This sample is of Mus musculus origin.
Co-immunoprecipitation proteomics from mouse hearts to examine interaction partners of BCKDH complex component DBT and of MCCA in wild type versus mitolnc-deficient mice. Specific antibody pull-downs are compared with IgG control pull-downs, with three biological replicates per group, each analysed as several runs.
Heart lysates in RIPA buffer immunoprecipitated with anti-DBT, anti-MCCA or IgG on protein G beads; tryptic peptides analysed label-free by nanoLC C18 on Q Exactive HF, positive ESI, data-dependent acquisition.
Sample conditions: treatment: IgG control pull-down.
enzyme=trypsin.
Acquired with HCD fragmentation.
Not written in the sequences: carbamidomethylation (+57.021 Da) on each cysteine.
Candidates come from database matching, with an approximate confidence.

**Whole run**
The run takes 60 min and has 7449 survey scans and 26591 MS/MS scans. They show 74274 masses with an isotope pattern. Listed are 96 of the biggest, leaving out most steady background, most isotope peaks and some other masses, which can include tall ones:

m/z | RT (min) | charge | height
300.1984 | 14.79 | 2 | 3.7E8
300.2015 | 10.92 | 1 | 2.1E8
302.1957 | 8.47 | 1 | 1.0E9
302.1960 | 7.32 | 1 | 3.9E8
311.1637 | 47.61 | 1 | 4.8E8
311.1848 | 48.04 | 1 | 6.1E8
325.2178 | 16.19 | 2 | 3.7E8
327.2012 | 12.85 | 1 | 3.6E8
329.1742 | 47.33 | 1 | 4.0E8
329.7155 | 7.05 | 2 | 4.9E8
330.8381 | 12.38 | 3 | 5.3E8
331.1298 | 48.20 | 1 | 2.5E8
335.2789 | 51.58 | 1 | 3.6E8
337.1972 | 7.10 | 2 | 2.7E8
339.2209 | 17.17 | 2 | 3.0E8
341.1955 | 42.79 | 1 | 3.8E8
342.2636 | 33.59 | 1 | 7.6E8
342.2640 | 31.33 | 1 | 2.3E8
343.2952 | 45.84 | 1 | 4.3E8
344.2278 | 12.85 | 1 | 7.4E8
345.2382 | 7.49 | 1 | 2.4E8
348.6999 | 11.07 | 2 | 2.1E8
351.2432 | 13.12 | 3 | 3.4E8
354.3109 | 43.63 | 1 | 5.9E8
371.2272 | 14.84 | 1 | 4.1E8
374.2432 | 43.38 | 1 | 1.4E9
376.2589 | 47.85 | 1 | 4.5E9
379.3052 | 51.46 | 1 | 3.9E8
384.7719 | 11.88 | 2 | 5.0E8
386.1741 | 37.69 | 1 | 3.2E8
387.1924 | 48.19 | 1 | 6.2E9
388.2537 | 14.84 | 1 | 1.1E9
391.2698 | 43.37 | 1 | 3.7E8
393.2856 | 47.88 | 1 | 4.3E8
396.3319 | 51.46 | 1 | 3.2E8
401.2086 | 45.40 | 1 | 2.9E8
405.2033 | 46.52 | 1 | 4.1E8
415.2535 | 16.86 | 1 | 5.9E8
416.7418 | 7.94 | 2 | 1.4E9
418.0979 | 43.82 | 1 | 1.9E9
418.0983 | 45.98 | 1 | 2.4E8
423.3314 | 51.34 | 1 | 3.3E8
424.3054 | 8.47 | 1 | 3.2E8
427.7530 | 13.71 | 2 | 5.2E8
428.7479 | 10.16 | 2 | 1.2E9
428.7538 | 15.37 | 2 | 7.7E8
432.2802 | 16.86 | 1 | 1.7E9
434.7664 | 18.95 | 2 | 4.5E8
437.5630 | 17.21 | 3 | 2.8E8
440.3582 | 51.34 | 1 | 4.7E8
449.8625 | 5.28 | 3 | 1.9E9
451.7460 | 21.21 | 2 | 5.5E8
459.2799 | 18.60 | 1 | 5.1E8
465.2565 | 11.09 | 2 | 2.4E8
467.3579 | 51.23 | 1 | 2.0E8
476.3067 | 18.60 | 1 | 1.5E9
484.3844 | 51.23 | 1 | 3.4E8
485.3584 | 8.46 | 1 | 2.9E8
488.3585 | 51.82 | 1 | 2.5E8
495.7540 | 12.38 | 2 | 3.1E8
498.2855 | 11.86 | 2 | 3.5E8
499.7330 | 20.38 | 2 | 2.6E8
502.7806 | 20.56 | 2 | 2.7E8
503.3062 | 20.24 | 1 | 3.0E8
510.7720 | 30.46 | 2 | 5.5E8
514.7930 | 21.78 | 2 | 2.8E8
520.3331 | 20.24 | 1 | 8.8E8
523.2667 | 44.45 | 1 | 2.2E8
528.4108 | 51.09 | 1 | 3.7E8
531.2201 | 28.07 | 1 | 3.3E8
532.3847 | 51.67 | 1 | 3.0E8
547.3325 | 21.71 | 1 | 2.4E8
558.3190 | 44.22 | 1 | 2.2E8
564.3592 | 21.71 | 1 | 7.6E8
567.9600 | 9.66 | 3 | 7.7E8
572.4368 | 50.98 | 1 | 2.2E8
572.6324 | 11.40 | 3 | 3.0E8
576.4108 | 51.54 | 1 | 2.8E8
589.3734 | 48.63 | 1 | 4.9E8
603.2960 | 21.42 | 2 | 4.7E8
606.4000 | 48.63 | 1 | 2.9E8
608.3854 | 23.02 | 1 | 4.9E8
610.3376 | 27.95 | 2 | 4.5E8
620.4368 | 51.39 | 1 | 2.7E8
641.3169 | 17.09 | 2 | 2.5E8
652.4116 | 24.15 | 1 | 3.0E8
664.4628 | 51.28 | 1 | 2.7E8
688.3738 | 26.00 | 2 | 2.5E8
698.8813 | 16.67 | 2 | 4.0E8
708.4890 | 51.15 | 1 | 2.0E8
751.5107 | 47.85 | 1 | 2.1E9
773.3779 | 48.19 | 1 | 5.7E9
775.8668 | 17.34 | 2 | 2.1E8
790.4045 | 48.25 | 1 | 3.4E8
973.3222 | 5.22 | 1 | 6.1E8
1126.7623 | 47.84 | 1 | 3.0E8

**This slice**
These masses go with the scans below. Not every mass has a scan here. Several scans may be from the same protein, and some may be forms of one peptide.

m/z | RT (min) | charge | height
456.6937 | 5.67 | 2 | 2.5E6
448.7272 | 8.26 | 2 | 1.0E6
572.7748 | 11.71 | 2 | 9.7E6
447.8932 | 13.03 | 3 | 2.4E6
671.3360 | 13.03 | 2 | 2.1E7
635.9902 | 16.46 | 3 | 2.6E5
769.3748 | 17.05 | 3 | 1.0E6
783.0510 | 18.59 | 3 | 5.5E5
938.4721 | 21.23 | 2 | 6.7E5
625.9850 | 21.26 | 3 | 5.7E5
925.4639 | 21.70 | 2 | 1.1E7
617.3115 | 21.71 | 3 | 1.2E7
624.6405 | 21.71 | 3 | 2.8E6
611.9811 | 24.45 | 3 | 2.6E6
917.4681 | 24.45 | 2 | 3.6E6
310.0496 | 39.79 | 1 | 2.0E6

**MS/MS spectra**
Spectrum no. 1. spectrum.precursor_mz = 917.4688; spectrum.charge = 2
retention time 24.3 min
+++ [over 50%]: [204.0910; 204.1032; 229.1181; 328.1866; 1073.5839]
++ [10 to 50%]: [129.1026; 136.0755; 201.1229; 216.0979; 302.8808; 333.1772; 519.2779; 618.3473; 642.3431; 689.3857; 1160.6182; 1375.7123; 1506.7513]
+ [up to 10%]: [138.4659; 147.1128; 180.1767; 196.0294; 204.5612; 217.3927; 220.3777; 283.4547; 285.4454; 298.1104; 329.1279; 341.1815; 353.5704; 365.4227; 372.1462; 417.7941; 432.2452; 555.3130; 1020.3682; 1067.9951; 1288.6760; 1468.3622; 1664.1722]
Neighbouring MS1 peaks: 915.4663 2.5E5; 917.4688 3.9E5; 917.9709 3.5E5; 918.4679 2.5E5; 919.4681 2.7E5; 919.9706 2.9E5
Identified fragments:
  147.1128 y1
  333.1772 y3
  432.2452 y4
  519.2779 y5
  618.3473 y6
  689.3857 y7
  1073.5839 y11
  1160.6182 y12
  1288.6760 y13
  1375.7123 y14
  1506.7513 y15
  229.1181 b2
  328.1866 b3
  129.1026 y1-H2O
  201.1229 a2
  216.0979 int. SQ
  555.3130 int. PSSLAV
Match: DIVMSQSPSSLAVSVGEK, probability 99%

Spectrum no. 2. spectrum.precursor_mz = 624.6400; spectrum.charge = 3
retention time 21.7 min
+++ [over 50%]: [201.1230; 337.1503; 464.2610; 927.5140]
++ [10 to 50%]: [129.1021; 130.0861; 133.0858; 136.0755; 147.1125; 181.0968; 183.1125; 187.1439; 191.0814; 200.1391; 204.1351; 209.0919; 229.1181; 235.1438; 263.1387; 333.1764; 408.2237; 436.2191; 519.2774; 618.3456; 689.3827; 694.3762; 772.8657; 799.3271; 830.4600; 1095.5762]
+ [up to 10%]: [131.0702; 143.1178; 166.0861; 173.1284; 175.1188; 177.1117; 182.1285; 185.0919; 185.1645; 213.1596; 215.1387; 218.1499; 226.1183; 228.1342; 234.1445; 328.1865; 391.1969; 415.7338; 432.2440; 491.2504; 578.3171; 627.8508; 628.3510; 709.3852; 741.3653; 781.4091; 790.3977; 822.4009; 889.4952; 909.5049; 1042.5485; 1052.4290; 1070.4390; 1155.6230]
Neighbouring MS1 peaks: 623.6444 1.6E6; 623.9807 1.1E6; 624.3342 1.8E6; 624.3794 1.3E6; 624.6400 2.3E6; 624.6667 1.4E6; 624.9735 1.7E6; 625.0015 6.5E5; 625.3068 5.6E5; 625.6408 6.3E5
Identified fragments: nothing assigned
Match: none found

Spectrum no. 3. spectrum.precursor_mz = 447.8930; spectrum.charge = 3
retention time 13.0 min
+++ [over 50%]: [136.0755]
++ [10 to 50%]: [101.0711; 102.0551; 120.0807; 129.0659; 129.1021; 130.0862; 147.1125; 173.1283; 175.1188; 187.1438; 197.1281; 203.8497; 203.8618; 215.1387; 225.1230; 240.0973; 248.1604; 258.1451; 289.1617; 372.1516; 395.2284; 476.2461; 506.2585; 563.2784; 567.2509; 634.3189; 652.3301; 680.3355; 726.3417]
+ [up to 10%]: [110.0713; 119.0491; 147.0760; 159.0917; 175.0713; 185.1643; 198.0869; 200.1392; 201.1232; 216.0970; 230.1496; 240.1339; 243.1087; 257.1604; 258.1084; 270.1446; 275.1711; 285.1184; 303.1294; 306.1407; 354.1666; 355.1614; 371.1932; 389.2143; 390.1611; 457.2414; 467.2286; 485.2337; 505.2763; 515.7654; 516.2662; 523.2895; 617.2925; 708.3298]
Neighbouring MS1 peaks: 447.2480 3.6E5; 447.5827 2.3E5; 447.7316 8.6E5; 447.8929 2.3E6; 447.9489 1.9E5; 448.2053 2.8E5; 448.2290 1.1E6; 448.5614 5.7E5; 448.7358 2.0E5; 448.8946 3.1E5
Identified fragments:
  147.1125 y1
  275.1711 y2
  389.2143 y3
  476.2461 y4
  563.2784 y5
  726.3417 y6
  175.0713 b2
  303.1294 b3
  390.1611 b4
  129.1021 y1-H2O
  130.0862 y1-NH3
  257.1604 y2-H2O
  258.1451 y2-NH3
  708.3298 y6-H2O
  355.1614 y6-NH3++
  285.1184 b3-H2O
  372.1516 b4-H2O
  485.2337 b5-H2O
  147.0760 a2
  101.0711 immonium Q
  136.0755 immonium Y
Match: SSQSLLYSSNQK, probability 99%

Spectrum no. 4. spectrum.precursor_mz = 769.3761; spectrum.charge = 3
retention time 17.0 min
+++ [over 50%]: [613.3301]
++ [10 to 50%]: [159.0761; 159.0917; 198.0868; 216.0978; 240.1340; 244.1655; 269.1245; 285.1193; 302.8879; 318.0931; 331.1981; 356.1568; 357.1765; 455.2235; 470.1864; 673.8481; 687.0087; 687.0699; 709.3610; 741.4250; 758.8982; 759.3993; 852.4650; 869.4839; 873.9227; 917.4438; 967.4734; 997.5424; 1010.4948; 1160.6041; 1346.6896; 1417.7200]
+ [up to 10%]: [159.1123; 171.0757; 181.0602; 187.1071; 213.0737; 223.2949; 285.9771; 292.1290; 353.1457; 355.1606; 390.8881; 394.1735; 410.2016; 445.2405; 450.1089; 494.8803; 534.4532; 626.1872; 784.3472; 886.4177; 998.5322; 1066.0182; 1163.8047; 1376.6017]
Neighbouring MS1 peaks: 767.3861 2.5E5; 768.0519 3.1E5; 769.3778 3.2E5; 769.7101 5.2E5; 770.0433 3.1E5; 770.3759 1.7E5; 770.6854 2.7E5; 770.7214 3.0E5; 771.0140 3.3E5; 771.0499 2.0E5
Identified fragments:
  244.1655 y2
  331.1981 y3
  613.3301 y6
  741.4250 y7
  869.4839 y8
  997.5424 y9
  1160.6041 y10
  1346.6896 y11
  673.8481 y11++
  1417.7200 y12
  709.3610 y12++
  758.8982 y13++
  873.9227 y15++
  917.4438 y16++
  1010.4948 y18++
  159.0761 b2
  852.4650 y8-NH3
  1066.0182 y19-NH3++
  269.1245 b3-H2O
  356.1568 b4-H2O
  455.2235 b5-H2O
  159.1123 int. SV-CO
  187.1071 int. SV
  198.0868 int. SQ-H2O
  216.0978 int. SQ
  292.1290 int. YQ
  318.0931 int. SN[Deamidated]D
  159.0917 immonium W
  759.3993 y13++ M+1
Match: ASQSVSN[Deamidated]DVAWYQQKPGQSPK, probability 95%

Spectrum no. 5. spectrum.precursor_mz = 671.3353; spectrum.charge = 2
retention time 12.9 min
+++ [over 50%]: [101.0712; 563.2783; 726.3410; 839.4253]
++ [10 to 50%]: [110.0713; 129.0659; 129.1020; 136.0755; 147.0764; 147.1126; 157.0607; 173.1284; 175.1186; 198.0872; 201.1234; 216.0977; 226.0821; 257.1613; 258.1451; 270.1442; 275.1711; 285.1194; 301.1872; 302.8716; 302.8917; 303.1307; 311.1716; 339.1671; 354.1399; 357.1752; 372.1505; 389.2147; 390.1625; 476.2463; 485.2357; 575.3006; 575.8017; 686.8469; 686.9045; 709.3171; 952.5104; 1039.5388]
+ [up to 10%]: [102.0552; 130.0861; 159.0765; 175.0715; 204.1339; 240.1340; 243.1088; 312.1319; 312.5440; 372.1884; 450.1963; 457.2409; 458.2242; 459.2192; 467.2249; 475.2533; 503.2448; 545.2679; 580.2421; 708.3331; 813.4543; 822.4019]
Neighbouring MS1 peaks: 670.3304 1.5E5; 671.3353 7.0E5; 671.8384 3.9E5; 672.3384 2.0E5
Same neutral mass as scan 3, at another charge and at about the same time. Shared peaks include scan 3's b3, b4, y1, y2, y3, y4, y5 and y6.
Identified fragments:
  147.1126 y1
  275.1711 y2
  389.2147 y3
  476.2463 y4
  563.2783 y5
  726.3410 y6
  839.4253 y7
  952.5104 y8
  1039.5388 y9
  175.0715 b2
  303.1307 b3
  390.1625 b4
  503.2448 b5
  129.1020 y1-H2O
  130.0861 y1-NH3
  257.1613 y2-H2O
  258.1451 y2-NH3
  372.1884 y3-NH3
  459.2192 y4-NH3
  545.2679 y5-H2O
  708.3331 y6-H2O
  709.3171 y6-NH3
  822.4019 y7-NH3
  575.3006 y10-H2O++
  157.0607 b2-H2O
  285.1194 b3-H2O
  372.1505 b4-H2O
  485.2357 b5-H2O
  147.0764 a2
  475.2533 a5
  173.1284 int. SL-CO
  198.0872 int. SQ-H2O
  201.1234 int. SL
  216.0977 int. SQ
  243.1088 int. NQ
  101.0712 immonium Q
  136.0755 immonium Y
  575.8017 y10-H2O++ M+1
Match: SSQSLLYSSNQK, probability 99%

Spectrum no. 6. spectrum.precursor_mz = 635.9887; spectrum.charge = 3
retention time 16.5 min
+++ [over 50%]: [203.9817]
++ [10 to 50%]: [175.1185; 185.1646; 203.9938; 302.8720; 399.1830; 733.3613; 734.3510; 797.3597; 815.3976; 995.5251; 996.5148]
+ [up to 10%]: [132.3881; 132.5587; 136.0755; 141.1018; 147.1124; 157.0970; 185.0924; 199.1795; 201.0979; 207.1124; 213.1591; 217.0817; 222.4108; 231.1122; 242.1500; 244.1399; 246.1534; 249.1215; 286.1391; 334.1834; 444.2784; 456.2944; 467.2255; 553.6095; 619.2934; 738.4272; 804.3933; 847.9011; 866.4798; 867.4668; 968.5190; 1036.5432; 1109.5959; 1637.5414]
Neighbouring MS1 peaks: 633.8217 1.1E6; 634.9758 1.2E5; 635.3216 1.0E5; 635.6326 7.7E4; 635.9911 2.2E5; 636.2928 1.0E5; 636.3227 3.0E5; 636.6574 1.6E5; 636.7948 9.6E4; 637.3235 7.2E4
Identified fragments:
  175.1185 y1
  797.3597 y6
  399.1830 y6++
  213.1591 b2
  456.2944 b4
  738.4272 b7
  867.4668 b8
  996.5148 b9
  1109.5959 b10
  733.3613 y6-CH4SO
  185.1646 a2
  968.5190 a9
  136.0755 immonium Y
Match: VLSRPNAQ[Deamidated]ELPSM[Oxidation]YQR, probability 75% / VLSRPNAQ[Deamidated]ELP[Oxidation]SMYQR, probability 5%
The site of the modification is ambiguous.

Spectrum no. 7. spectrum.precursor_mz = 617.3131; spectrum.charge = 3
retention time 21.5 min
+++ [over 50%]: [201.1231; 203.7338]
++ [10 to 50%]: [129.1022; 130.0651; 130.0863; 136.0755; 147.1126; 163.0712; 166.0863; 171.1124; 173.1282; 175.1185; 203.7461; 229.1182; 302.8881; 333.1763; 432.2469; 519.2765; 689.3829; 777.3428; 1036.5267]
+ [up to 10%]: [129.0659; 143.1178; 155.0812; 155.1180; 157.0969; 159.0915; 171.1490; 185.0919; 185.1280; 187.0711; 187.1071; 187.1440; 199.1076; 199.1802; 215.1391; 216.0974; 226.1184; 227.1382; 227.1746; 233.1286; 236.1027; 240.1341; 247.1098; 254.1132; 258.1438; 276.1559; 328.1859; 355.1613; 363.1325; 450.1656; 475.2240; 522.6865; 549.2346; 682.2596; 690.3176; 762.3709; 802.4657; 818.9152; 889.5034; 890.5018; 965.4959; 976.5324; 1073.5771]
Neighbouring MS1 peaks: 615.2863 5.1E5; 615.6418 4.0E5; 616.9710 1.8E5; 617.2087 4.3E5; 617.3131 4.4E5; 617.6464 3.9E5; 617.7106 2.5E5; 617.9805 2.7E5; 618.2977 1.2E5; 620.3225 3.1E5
Compared with scan 1, the neutral mass is about 15.99 Da heavier. Shared peaks include that scan's b2, b3, y1, y3, y4, y5, y7 and y11.
Identified fragments:
  147.1126 y1
  276.1559 y2
  333.1763 y3
  432.2469 y4
  519.2765 y5
  689.3829 y7
  802.4657 y8
  889.5034 y9
  976.5324 y10
  1073.5771 y11
  229.1182 b2
  328.1859 b3
  475.2240 b4
  690.3176 b6
  777.3428 b7
  129.1022 y1-H2O
  130.0863 y1-NH3
  258.1438 y2-H2O
  201.1231 a2
  363.1325 int. M[Oxidation]SQ
  450.1656 int. M[Oxidation]SQS
  890.5018 y9 M+1
Match: DIVM[Oxidation]SQSPSSLAVSVGEK, probability 99%

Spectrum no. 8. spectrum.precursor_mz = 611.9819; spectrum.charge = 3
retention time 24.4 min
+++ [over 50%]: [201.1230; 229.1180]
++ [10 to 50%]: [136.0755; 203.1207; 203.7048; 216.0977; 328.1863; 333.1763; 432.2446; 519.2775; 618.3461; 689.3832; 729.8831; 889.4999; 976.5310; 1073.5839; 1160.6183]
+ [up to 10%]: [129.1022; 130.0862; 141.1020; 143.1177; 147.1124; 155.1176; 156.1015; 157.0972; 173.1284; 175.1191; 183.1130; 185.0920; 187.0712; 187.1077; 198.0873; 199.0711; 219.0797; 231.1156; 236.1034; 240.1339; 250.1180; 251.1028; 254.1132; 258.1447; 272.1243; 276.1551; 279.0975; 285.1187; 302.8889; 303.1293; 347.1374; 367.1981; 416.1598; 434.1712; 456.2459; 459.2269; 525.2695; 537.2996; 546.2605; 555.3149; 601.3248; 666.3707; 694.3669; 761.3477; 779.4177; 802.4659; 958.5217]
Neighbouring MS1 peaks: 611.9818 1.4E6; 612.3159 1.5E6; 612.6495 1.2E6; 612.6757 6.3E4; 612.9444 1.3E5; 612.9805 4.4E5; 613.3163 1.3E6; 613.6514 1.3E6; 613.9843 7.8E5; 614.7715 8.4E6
The same neutral mass as scan 1, in a different charge state and at about the same time. The peaks in common include scan 1's y1, y3, y4, y5, y6, y7, y11 and y12.
Identified fragments:
  147.1124 y1
  276.1551 y2
  333.1763 y3
  432.2446 y4
  519.2775 y5
  618.3461 y6
  689.3832 y7
  802.4659 y8
  889.4999 y9
  976.5310 y10
  1073.5839 y11
  537.2996 y11++
  1160.6183 y12
  229.1180 b2
  328.1863 b3
  459.2269 b4
  546.2605 b5
  761.3477 b7
  129.1022 y1-H2O
  130.0862 y1-NH3
  258.1447 y2-H2O
  601.3248 y6-NH3
  958.5217 y10-H2O
  201.1230 a2
  157.0972 int. VG
  185.0920 int. SP
  187.0712 int. GE
  187.1077 int. VS
  198.0873 int. SQ-H2O
  203.1207 int. VM-CO
  216.0977 int. SQ
  219.0797 int. MS
  231.1156 int. VM
  254.1132 int. SPS-H2O
  272.1243 int. SPS
  285.1187 int. SQS-H2O
  303.1293 int. SQS
  347.1374 int. MSQ
  434.1712 int. MSQS
  456.2459 int. PSSLA
  555.3149 int. PSSLAV
Match: DIVMSQSPSSLAVSVGEK, probability 99%

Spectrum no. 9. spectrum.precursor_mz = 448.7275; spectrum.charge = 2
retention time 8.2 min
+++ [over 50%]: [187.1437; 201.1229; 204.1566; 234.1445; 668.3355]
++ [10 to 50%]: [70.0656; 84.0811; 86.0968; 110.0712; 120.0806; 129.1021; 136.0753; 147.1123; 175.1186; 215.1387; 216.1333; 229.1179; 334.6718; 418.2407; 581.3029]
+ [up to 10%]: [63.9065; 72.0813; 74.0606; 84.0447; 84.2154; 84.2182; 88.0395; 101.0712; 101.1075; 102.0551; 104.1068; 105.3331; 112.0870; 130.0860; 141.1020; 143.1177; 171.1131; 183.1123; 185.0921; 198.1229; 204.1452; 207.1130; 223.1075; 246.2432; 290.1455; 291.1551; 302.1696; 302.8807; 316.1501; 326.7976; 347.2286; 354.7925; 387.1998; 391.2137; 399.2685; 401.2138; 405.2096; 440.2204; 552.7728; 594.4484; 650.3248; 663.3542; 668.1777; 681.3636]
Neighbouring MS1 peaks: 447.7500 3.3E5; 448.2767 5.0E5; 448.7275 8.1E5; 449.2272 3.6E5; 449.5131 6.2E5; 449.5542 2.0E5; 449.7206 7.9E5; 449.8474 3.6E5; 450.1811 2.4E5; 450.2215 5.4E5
Identified fragments:
  175.1186 y1
  290.1455 y2
  418.2407 y3
  581.3029 y4
  291.1551 y4++
  668.3355 y5
  334.6718 y5++
  391.2137 y6++
  229.1179 b2
  316.1501 b3
  401.2138 y3-NH3
  650.3248 y5-H2O
  88.0395 a1
  201.1229 a2
  84.0811 immonium K-NH3
  86.0968 immonium L/I
  101.1075 immonium K
  112.0870 immonium R-NH3
  136.0753 immonium Y
Match: DLSYKDR, probability 99%

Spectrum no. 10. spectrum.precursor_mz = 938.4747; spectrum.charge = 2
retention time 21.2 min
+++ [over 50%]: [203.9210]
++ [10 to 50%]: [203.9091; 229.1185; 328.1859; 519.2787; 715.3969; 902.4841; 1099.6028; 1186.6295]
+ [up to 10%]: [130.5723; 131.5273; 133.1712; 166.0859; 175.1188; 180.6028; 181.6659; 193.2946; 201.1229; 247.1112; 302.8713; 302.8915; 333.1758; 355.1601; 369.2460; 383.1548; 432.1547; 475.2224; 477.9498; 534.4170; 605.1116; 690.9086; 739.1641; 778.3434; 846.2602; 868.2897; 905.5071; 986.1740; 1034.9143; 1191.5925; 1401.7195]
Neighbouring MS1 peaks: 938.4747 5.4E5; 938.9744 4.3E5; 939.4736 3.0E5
Identified fragments:
  333.1758 y3
  519.2787 y5
  715.3969 y7
  1099.6028 y11
  1186.6295 y12
  1401.7195 y14
  229.1185 b2
  328.1859 b3
  475.2224 b4
  201.1229 a2
Match: DIVM[Oxidation]SQSPSSLPVSVGEK, probability 90%

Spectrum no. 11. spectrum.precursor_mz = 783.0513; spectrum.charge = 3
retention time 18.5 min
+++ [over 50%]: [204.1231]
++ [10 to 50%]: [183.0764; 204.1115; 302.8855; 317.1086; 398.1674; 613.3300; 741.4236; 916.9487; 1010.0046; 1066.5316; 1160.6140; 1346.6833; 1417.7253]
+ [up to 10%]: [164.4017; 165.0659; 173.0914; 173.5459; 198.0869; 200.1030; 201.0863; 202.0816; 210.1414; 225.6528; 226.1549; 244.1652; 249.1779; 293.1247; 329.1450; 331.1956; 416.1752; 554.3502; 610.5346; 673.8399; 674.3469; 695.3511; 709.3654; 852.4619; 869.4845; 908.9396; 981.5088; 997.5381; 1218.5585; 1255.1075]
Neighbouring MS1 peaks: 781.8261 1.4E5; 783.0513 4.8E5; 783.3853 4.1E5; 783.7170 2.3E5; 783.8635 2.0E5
Relative to scan 4, this peptide measures about 41.03 Da heavier. The peaks in common include scan 4's y7, y8, y9, y10, y11, y11++, y12 and y12++.
Identified fragments:
  244.1652 y2
  331.1956 y3
  613.3300 y6
  741.4236 y7
  869.4845 y8
  997.5381 y9
  1160.6140 y10
  1346.6833 y11
  673.8399 y11++
  1417.7253 y12
  709.3654 y12++
  916.9487 y16++
  1010.0046 y18++
  201.0863 b2
  329.1450 b3
  416.1752 b4
  226.1549 y2-H2O
  852.4619 y8-NH3
  183.0764 b2-H2O
  398.1674 b4-H2O
  173.0914 a2
  202.0816 int. SN
  317.1086 int. SND
  674.3469 y11++ M+1
Match: [Acetyl]-ASQSVSNDVAWYQQKPGQSPK, probability 85%

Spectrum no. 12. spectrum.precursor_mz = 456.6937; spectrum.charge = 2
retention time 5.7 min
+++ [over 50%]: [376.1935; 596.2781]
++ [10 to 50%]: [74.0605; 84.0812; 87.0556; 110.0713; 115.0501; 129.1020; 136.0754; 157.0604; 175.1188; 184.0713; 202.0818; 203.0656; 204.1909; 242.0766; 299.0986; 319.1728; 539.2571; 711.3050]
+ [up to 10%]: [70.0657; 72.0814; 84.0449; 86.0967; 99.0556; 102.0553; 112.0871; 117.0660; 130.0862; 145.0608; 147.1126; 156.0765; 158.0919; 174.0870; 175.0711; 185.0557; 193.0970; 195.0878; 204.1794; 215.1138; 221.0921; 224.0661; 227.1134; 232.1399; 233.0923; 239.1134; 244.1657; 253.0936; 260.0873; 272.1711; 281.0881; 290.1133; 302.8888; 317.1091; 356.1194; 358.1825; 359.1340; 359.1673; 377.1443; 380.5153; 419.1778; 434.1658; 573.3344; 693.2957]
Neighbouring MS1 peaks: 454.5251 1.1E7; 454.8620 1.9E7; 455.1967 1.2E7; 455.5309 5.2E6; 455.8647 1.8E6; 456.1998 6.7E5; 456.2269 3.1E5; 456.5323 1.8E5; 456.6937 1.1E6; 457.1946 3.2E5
Identified fragments:
  175.1188 y1
  232.1399 y2
  319.1728 y3
  376.1935 y4
  539.2571 y5
  596.2781 y6
  711.3050 y7
  115.0501 b2
  202.0818 b3
  317.1091 b4
  158.0919 y1-NH3
  215.1138 y2-NH3
  358.1825 y4-H2O
  359.1673 y4-NH3
  693.2957 y7-H2O
  419.1778 y9-H2O++
  184.0713 b3-H2O
  299.0986 b4-H2O
  356.1194 b5-H2O
  87.0556 a2
  174.0870 a3
  117.0660 int. GS-CO
  145.0608 int. GS
  175.0711 int. SD-CO
  185.0557 int. SD-H2O
  193.0970 int. GY-CO
  203.0656 int. SD
  221.0921 int. GY
  242.0766 int. GSD-H2O
  260.0873 int. GSD
  112.0871 immonium R-NH3
  136.0754 immonium Y
Match: GGSDGYGSGR, probability 99%

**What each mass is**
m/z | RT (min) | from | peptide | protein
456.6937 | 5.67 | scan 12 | GGSDGYGSGR | Hnrnpa2b1
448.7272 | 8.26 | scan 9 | DLSYKDR | Fhl2
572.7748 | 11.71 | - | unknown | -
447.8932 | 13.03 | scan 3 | SSQSLLYSSNQK | a variant or close relative of Igkv8-30
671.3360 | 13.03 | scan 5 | SSQSLLYSSNQK | a variant or close relative of Igkv8-30
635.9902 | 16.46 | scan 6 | VLSRPNAQ[Deamidated]ELPSM[Oxidation]YQR (site uncertain) | Phb2
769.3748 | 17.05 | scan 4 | ASQSVSN[Deamidated]DVAWYQQKPGQSPK | Anti-myosin immunoglobulin light chain variable region (Q9JL74)
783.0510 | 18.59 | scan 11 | [Acetyl]-ASQSVSNDVAWYQQKPGQSPK | Anti-myosin immunoglobulin light chain variable region (Q9JL74)
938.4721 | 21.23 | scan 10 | DIVM[Oxidation]SQSPSSLPVSVGEK | a variant or close relative of Igkv8-30
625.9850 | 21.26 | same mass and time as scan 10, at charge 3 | DIVM[Oxidation]SQSPSSLPVSVGEK | a variant or close relative of Igkv8-30
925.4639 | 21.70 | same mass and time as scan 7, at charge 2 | DIVM[Oxidation]SQSPSSLAVSVGEK | Igkv8-30
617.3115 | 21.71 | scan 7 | DIVM[Oxidation]SQSPSSLAVSVGEK | Igkv8-30
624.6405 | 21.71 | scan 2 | unknown | -
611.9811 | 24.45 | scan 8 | DIVMSQSPSSLAVSVGEK | Igkv8-30
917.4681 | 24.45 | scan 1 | DIVMSQSPSSLAVSVGEK | Igkv8-30
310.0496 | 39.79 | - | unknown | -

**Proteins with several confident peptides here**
- Scans 1, 3, 5, 7, 8 and 10: 3 peptides of ENSMUSG00000076577 protein (Igkv8-30, Q52L64) or of its close relatives.